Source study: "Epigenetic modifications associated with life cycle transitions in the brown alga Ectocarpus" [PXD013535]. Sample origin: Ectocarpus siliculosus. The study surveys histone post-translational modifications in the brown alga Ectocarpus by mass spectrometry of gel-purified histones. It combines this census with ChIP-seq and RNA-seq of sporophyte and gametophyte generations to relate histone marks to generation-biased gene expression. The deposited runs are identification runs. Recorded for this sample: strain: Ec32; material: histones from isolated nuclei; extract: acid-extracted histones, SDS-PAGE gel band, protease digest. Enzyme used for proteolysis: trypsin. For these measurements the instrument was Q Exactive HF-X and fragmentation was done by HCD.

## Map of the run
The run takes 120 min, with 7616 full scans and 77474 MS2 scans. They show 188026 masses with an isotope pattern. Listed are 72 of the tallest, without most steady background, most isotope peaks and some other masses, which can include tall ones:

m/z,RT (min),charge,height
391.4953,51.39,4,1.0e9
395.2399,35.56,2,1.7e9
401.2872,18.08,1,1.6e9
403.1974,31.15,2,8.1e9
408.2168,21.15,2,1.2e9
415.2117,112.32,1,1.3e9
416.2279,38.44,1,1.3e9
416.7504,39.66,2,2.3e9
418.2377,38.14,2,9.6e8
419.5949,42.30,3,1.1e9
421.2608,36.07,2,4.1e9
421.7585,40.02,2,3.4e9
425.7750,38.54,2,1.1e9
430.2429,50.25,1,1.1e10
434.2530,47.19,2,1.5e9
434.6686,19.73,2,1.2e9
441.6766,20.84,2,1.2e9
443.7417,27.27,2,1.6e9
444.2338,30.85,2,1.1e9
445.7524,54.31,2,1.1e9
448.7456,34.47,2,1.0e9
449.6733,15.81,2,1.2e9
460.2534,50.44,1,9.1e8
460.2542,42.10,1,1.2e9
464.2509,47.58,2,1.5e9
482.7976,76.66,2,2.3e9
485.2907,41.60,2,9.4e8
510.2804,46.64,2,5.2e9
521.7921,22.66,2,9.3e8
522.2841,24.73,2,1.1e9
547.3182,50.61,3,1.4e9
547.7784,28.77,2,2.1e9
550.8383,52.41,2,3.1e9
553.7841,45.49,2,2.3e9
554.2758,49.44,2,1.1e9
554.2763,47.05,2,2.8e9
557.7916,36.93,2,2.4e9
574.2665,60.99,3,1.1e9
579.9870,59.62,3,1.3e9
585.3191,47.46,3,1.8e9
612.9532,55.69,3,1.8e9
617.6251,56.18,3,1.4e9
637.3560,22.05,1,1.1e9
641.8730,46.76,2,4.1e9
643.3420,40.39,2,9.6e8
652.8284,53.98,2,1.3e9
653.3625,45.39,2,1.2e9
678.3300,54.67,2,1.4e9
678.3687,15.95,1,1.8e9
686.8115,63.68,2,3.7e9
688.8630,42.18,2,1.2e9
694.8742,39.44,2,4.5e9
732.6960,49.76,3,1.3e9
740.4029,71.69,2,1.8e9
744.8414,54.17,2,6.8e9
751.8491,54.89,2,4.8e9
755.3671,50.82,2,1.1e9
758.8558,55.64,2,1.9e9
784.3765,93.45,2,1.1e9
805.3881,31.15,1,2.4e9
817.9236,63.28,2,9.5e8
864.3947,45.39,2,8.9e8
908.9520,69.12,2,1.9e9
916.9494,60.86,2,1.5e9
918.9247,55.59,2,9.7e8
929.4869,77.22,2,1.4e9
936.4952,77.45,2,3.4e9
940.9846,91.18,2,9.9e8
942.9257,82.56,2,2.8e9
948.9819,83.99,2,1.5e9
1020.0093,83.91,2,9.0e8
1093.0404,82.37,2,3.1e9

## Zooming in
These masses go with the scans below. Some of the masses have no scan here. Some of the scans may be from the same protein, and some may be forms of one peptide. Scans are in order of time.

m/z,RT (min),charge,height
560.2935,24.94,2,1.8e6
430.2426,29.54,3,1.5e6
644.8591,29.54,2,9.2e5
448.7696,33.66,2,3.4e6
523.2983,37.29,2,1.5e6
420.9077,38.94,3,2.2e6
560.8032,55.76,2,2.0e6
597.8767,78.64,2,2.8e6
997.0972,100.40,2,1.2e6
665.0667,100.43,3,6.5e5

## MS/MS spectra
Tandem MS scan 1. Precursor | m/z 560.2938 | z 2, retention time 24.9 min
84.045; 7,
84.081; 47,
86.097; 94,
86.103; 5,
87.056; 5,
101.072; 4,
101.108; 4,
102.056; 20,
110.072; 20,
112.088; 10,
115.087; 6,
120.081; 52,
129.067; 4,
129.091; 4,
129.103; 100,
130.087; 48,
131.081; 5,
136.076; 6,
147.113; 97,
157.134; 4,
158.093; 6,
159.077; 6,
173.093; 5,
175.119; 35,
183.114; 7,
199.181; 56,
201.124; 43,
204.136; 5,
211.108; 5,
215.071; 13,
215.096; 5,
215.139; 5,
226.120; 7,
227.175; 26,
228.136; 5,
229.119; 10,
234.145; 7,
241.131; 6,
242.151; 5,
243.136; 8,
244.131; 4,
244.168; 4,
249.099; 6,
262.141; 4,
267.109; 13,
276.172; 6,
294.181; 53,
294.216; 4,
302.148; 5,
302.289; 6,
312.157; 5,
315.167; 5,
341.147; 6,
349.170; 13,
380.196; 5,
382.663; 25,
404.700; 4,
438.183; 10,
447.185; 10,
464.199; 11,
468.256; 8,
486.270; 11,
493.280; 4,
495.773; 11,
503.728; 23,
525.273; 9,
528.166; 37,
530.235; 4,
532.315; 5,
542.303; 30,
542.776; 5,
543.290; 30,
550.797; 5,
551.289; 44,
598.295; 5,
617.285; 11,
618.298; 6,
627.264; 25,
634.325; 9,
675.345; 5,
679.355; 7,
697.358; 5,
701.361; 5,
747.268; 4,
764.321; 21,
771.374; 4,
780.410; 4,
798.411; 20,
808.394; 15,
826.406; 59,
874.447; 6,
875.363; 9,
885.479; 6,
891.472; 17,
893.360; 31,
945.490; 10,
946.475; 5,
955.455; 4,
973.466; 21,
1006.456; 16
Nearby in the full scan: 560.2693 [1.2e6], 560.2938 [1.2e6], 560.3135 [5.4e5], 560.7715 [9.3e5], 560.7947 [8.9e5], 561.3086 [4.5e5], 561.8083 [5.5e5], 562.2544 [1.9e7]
Top hit: none found
Part of the spectrum fits: ILEHYDSDK [z=2] - y1 147.11, b2 227.18, y2 262.14, y3 349.17, y4 464.20, b4 493.28, y5 627.26, y6 764.32, y7 893.36

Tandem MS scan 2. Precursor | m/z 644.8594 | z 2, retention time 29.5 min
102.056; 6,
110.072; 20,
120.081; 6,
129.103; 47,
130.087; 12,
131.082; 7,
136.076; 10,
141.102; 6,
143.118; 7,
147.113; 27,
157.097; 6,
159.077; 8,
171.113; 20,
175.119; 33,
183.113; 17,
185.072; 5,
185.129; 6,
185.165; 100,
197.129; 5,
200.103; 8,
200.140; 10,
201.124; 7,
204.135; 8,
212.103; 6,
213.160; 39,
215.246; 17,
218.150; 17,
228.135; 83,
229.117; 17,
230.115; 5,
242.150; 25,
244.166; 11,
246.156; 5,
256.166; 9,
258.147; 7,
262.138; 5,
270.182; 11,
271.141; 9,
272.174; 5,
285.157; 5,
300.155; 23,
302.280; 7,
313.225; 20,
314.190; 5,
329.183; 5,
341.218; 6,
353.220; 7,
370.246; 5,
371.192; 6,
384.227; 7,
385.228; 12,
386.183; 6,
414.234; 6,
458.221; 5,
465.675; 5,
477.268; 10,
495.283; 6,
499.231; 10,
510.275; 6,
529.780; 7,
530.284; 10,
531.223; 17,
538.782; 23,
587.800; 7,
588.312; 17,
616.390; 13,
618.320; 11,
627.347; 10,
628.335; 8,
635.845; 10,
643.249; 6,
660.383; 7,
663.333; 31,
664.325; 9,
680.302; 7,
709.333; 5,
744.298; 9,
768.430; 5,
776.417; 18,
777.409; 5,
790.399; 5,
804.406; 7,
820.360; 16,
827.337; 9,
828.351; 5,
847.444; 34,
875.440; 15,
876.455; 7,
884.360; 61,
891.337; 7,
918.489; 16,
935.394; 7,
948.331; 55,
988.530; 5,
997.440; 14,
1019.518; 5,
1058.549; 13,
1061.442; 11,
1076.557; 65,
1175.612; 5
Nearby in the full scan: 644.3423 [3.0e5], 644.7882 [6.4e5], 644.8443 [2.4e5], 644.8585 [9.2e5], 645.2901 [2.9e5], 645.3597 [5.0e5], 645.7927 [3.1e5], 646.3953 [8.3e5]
Top hit: LVGTAALGESKDK (confident, 99%)
Source protein: Homoserine dehydrogenase (HSDH, D8LHG9)
Annotated peaks:
- 102.06: imm E
- 129.10: y1-H2O
- 130.09: y1-NH3
- 147.11: y1
- 185.17: a2
- 212.10: int(GTA-H2O)
- 213.16: b2
- 230.12: int(GTA)
- 242.15: int(ALG)
- 256.17: int(AAL)
- 258.15: int(VGT)
- 262.14: y2
- 270.18: b3
- 300.16: int(LGE)
- 329.18: int(VGTA)
- 353.22: b4-H2O
- 371.19: int(ALGE)
- 477.27: y4
- 510.28: y10²⁺
- 529.78: y11-H2O²⁺
- 538.78: y11²⁺
- 588.31: y12²⁺
- 635.85: precursor-H2O²⁺
- 663.33: y6
- 776.42: y7
- 847.44: y8
- 918.49: y9
- 1019.52: y10
- 1058.55: y11-H2O
- 1076.56: y11
- 1175.61: y12

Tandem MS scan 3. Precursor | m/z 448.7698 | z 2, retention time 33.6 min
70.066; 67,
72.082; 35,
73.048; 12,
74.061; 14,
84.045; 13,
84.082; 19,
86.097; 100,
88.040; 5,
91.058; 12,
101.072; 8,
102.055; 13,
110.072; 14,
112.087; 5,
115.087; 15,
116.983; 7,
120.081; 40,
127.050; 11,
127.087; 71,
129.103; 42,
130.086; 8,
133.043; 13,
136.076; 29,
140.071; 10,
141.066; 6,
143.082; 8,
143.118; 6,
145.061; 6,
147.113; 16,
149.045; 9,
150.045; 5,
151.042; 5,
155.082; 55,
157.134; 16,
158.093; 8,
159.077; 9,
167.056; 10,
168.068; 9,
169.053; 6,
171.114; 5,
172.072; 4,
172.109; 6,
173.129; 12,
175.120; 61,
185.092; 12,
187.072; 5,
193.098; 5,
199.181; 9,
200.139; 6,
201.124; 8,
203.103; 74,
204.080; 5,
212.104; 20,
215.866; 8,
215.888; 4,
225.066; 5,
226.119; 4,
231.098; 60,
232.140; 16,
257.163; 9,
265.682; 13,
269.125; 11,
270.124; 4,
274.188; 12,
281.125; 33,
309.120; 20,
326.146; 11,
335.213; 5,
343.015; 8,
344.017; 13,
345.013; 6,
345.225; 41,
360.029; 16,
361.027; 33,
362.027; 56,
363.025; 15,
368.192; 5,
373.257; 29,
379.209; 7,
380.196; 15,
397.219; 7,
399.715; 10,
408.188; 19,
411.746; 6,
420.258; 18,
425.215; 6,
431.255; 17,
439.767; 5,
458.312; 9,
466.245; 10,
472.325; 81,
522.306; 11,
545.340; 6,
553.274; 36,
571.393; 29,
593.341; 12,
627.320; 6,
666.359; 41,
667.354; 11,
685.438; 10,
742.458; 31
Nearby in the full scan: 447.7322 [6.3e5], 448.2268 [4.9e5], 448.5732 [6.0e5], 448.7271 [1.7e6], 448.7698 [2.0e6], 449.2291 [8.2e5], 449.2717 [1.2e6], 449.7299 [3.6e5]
Top hit: GPGNVVVVR (confident, 99%)
Source protein: Homoserine dehydrogenase (HSDH, D8LHG9)
Annotated peaks:
- 70.07: imm P
- 72.08: imm V
- 112.09: imm R-NH3
- 127.09: a2
- 155.08: b2
- 158.09: y1-NH3
- 175.12: y1
- 212.10: b3
- 257.16: y2-NH3
- 269.13: int(PGN)
- 274.19: y2
- 309.12: b4-NH3
- 326.15: b4
- 368.19: int(PGNV)
- 373.26: y3
- 397.22: a5
- 408.19: b5-NH3
- 411.75: y8-NH3²⁺
- 420.26: y8²⁺
- 425.22: b5
- 439.77: precursor-H2O²⁺
- 472.33: y4
- 571.39: y5
- 685.44: y6
- 742.46: y7
Likely co-fragmented peptide: TELSSGFR [z=2] - b2 231.10, y3 379.21, y4 466.25, y5 553.27, y6 666.36

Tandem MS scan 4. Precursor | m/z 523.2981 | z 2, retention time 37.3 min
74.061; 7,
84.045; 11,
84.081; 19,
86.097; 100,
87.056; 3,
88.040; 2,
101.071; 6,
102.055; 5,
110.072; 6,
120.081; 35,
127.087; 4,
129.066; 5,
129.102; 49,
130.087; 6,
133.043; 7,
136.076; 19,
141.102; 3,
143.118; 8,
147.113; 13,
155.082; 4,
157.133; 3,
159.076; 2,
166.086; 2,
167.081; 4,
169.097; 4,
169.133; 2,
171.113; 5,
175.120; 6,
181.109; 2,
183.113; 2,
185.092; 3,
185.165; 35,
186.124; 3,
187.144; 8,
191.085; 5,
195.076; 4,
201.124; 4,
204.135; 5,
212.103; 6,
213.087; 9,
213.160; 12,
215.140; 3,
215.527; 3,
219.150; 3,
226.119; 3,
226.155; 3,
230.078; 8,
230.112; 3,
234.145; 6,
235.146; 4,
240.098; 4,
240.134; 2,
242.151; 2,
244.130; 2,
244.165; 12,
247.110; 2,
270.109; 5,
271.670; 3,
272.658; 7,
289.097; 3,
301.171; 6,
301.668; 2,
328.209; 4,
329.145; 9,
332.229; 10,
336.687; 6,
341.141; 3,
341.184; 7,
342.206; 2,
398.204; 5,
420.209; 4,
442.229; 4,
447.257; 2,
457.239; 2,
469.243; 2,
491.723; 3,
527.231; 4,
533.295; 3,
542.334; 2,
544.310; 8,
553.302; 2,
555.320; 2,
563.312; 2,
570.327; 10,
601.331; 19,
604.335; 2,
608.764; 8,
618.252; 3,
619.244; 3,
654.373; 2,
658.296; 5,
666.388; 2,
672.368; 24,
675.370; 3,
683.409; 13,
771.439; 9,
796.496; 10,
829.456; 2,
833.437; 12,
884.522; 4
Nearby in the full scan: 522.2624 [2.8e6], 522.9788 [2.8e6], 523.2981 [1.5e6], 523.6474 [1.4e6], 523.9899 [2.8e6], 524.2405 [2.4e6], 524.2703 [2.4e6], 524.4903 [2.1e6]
Relative to scan 2, the neutral mass is about 243.12 Da lighter. The peaks in common include that scan's b2 and y1. Shifted by that mass: that scan's y4 to 234.15 (y2 here), y6 to 420.21 (y4 here), y7 to 533.30 (y5 here), y8 to 604.34 (y6 here), y9 to 675.37 (y7 here).
Top hit: LVGTAALGESK (confident, 99%)
Source protein: Homoserine dehydrogenase (HSDH, D8LHG9)
Annotated peaks:
- 74.06: imm T
- 84.05: imm E-H2O
- 84.08: imm K-NH3
- 86.10: imm L/I
- 102.06: imm E
- 129.10: y1-H2O
- 130.09: y1-NH3
- 147.11: y1
- 185.17: a2
- 212.10: int(GTA-H2O)
- 213.16: b2
- 226.12: int(TAA-H2O)
- 230.11: int(GTA)
- 234.15: y2
- 242.15: int(ALG)
- 244.13: int(TAA)
- 420.21: y4
- 533.30: y5
- 604.34: y6
- 675.37: y7
- 683.41: b8
- 833.44: y9
Likely co-fragmented peptide: IKDNVLLVAGPDKGK [z=3] - y2 204.14, y3 332.23, y4 447.26, y5 544.31, b5 570.33, y6 601.33, y7 672.37, y8 771.44, b7 796.50, y9 884.52

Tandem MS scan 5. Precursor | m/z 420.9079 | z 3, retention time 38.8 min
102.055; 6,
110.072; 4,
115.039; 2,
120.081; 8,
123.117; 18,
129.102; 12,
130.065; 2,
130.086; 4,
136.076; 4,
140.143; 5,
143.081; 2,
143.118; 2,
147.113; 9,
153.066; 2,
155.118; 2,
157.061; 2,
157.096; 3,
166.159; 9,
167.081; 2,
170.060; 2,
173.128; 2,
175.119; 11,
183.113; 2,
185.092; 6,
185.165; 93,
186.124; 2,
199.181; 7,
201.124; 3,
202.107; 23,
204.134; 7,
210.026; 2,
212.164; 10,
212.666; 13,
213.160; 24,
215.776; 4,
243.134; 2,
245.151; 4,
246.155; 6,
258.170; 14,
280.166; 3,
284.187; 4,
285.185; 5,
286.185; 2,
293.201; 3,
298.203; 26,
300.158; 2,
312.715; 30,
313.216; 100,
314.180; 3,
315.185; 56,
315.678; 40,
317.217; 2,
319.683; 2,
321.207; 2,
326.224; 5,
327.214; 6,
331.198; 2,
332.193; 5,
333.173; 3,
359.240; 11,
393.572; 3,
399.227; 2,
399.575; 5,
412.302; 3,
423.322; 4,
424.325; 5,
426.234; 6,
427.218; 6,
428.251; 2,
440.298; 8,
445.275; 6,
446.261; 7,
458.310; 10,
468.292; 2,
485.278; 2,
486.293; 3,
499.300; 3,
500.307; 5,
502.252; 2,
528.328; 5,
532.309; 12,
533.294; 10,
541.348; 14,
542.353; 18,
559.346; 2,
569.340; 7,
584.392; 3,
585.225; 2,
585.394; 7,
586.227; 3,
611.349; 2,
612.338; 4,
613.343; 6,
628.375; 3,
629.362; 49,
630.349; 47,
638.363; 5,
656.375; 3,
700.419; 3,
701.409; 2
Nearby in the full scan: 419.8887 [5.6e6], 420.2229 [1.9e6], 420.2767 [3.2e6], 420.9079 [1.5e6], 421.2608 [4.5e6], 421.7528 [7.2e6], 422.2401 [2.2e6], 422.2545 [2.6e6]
Top hit: unidentified

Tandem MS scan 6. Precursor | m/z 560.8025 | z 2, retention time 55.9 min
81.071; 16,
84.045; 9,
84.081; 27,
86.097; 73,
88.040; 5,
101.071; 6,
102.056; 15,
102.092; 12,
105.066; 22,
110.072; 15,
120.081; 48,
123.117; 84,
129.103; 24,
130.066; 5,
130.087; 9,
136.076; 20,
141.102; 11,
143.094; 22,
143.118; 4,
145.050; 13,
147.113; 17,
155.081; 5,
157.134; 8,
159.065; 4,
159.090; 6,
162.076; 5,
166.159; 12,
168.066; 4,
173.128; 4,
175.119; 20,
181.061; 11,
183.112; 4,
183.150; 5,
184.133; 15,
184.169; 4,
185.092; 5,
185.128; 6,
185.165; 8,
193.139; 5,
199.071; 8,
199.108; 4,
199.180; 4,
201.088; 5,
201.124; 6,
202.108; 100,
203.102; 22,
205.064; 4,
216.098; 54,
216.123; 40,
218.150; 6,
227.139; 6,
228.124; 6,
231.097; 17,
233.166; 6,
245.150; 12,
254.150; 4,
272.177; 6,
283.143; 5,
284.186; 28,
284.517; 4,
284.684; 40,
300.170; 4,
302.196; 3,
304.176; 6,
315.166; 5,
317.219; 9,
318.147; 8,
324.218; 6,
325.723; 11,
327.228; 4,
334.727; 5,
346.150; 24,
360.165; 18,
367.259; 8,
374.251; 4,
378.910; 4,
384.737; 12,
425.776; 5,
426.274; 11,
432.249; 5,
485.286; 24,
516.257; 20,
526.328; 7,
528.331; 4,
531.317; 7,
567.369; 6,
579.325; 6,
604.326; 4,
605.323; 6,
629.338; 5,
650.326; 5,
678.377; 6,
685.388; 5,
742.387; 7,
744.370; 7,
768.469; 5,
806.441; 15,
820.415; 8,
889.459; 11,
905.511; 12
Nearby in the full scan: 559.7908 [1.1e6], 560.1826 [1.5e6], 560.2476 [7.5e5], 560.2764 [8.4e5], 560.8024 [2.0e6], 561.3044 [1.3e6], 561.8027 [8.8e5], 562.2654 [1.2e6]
Top hit: SQVGAFVDGLK (confident, 99%)
Source protein: Homoserine dehydrogenase (HSDH, D8LHG9)
Annotated peaks:
- 84.05: imm Q-NH3
- 84.08: imm K-NH3
- 86.10: imm L/I
- 88.04: imm D
- 101.07: imm Q
- 120.08: imm F
- 129.10: y1-H2O
- 130.09: y1-NH3
- 147.11: y1
- 199.07: b2-NH3
- 216.10: b2
- 315.17: b3
- 317.22: y3
- 432.25: y4
- 531.32: y5
- 678.38: y6
- 806.44: y8
- 905.51: y9

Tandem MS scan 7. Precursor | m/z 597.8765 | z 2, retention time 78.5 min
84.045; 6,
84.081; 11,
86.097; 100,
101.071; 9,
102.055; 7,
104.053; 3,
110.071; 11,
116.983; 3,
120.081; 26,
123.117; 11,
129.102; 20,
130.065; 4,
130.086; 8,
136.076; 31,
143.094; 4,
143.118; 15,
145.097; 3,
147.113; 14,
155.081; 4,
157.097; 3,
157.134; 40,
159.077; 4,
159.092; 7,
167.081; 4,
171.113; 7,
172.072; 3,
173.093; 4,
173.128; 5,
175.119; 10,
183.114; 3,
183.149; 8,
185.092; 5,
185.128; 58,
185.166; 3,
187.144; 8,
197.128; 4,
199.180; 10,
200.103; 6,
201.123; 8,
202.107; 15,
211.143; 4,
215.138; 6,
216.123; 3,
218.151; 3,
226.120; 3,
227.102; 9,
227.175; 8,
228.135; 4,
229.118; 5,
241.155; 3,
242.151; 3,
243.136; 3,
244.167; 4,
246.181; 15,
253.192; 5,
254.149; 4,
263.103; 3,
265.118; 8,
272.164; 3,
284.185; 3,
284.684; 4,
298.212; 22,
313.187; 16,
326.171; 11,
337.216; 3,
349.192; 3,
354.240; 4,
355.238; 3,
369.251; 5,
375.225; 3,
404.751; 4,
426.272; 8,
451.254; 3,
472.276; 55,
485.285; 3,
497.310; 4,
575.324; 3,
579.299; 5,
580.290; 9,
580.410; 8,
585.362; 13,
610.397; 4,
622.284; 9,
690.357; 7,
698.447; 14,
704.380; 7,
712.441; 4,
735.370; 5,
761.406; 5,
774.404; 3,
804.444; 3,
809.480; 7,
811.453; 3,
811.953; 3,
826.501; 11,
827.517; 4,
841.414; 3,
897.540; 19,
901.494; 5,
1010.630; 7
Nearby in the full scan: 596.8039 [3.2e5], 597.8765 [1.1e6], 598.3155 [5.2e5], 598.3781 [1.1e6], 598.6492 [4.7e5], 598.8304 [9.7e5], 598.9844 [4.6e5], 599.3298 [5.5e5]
Top hit: ALLAQLLPEVK (confident, 99%)
Source protein: Homoserine dehydrogenase (HSDH, D8LHG9)
Annotated peaks:
- 84.05: imm E-H2O
- 84.08: imm K-NH3
- 86.10: imm L/I
- 101.07: imm Q
- 102.06: imm E
- 129.10: y1-H2O
- 130.09: y1-NH3
- 147.11: y1
- 157.13: a2
- 183.15: int(LP-CO)
- 185.13: b2
- 199.18: int(LL-CO)
- 200.10: int(AQ)
- 201.12: int(EV-CO)
- 211.14: int(LP)
- 227.10: int(PE)
- 227.18: int(LL)
- 229.12: int(EV)
- 242.15: int(QL)
- 246.18: y2
- 298.21: b3
- 313.19: int(LAQ)
- 326.17: int(PEV)
- 369.25: b4
- 375.23: y3
- 404.75: y7-H2O²⁺
- 426.27: int(LLAQ)
- 472.28: y4
- 497.31: b5
- 585.36: y5
- 610.40: b6
- 698.45: y6
- 809.48: y7-NH3
- 826.50: y7
- 897.54: y8
- 1010.63: y9
Likely co-fragmented peptide: KDFWIAPSILSADMAK [z=3] - y2 218.15, y3 349.19, y6 622.28, b5 690.36, y7 735.37

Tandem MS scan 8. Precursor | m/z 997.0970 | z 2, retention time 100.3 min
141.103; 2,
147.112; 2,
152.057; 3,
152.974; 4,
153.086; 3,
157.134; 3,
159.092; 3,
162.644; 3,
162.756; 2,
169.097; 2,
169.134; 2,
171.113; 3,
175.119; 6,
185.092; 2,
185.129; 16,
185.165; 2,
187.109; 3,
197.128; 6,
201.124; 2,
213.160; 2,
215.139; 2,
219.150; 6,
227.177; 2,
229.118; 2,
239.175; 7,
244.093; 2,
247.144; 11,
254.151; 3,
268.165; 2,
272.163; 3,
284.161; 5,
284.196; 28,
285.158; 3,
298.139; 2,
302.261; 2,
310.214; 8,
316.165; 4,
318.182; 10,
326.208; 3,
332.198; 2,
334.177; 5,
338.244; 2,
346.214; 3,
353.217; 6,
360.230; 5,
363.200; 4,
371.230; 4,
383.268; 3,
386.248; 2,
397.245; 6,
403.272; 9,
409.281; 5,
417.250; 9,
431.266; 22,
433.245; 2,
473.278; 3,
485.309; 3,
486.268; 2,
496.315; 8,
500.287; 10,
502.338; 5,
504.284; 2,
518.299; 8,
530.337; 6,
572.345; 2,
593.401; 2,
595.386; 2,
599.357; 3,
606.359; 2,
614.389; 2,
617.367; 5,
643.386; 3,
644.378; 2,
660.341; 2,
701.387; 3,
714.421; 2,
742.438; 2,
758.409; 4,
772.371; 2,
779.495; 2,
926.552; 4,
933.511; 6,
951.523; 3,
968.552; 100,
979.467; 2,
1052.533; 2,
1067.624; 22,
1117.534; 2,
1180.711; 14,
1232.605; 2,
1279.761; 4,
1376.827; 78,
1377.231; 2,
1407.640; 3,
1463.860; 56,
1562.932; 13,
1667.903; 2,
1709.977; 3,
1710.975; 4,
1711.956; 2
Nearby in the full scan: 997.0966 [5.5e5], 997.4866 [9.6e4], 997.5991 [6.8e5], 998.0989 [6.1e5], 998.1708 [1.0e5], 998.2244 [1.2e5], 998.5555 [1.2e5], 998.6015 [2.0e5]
Top hit: LAVFVSPVLVPLGGPLASTR (confident, 99%)
Source protein: Homoserine dehydrogenase (HSDH, D8LHG9)
Annotated peaks:
- 157.13: a2
- 169.10: int(VS-H2O)
- 169.13: int(PV-CO)
- 171.11: int(AV)
- 175.12: y1
- 185.09: int(SP)
- 185.13: b2
- 185.17: int(VL-CO)
- 187.11: int(VS)
- 197.13: int(PV)
- 213.16: int(VL)
- 219.15: int(VF-CO)
- 247.14: int(VF)
- 254.15: int(LAS-H2O)
- 268.17: int(PLG)
- 272.16: int(LAS)
- 284.16: int(VSP)
- 284.20: b3
- 310.21: int(PVL)
- 316.17: int(FVS-H2O)
- 318.18: int(AVF)
- 334.18: int(FVS)
- 346.21: int(VFV)
- 363.20: y3
- 397.25: int(SPVL)
- 403.27: a4
- 409.28: int(PVLV)
- 417.25: int(AVFV)
- 431.27: b4
- 433.25: int(VFVS)
- 502.34: a5
- 530.34: b5
- 599.36: b6-H2O
- 617.37: b6
- 644.38: y6
- 701.39: y7
- 714.42: b7
- 758.41: y8
- 951.52: y10-NH3
- 968.55: y10
- 1067.62: y11
- 1180.71: y12
- 1279.76: y13
- 1376.83: y14
- 1463.86: y15
- 1562.93: y16
- 1709.98: y17
- 1710.98: y17 13C

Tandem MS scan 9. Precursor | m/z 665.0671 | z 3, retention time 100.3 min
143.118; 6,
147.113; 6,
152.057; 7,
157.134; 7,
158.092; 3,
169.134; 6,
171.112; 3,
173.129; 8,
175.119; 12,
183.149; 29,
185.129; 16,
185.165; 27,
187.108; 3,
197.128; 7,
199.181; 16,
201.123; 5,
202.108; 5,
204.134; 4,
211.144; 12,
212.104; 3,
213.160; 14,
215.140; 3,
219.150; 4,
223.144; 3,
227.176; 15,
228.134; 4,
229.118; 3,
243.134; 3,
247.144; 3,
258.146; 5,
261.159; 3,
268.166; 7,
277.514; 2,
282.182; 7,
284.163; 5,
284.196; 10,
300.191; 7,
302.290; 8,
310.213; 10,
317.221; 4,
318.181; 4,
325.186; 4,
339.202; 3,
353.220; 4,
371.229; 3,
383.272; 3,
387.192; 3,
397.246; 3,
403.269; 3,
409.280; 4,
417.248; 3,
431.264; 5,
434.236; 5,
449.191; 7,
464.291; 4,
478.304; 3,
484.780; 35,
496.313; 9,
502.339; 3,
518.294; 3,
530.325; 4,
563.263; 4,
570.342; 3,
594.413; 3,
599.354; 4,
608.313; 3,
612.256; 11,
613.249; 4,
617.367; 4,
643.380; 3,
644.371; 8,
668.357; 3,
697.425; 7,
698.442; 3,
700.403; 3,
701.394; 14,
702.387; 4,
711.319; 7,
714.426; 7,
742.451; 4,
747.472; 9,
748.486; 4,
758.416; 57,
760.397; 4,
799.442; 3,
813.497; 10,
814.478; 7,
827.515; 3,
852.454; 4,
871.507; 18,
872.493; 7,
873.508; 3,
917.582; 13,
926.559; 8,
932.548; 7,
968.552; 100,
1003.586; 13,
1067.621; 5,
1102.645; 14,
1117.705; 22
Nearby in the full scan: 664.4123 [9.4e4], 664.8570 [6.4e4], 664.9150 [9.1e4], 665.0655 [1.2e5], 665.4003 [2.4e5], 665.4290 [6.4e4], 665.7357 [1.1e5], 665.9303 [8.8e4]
The same neutral mass as scan 8, in a different charge state and at about the same time. The peaks in common include that scan's b6, b7, y1, y6, y7, y8, y10 and y11.
Top hit: LAVFVSPVLVPLGGPLASTR (confident, 99%)
Source protein: Homoserine dehydrogenase (HSDH, D8LHG9)
Annotated peaks:
- 143.12: int(AV-CO)
- 157.13: a2
- 158.09: y1-NH3
- 169.13: int(PV-CO)
- 171.11: int(AV)
- 175.12: y1
- 183.15: int(PL-CO)
- 185.13: b2
- 185.17: int(VL-CO)
- 187.11: int(VS)
- 197.13: int(PV)
- 211.14: int(PL)
- 212.10: int(GGP)
- 213.16: int(VL)
- 219.15: int(VF-CO)
- 228.13: int(LGG)
- 247.14: int(VF)
- 268.17: int(PLG)
- 282.18: int(PLA)
- 284.16: int(VSP)
- 284.20: b3
- 310.21: int(PVL)
- 318.18: int(AVF)
- 325.19: int(PLGG)
- 339.20: int(GPLA)
- 397.25: int(SPVL)
- 403.27: a4
- 409.28: int(PVLV)
- 417.25: int(AVFV)
- 431.26: b4
- 434.24: y4
- 484.78: y10²⁺
- 599.35: b6-H2O
- 617.37: b6
- 644.37: y6
- 701.39: y7
- 714.43: b7
- 758.42: y8
- 813.50: b8
- 871.51: y9
- 968.55: y10
- 1067.62: y11

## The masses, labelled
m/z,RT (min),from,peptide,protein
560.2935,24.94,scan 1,unassigned,-
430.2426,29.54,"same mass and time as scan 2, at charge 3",LVGTAALGESKDK,HSDH
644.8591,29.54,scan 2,LVGTAALGESKDK,HSDH
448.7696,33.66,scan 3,GPGNVVVVR,HSDH
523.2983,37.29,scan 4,LVGTAALGESK,HSDH
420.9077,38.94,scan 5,unassigned,-
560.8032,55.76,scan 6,SQVGAFVDGLK,HSDH
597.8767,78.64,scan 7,ALLAQLLPEVK,HSDH
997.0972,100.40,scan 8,LAVFVSPVLVPLGGPLASTR,HSDH
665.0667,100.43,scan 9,LAVFVSPVLVPLGGPLASTR,HSDH

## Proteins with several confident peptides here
- Scans 2, 3, 4, 6, 7, 8 and 9: 6 peptides of Homoserine dehydrogenase (HSDH, D8LHG9). These scans cover residues 108-118, 251-292 and 409-419 of its 434 residues.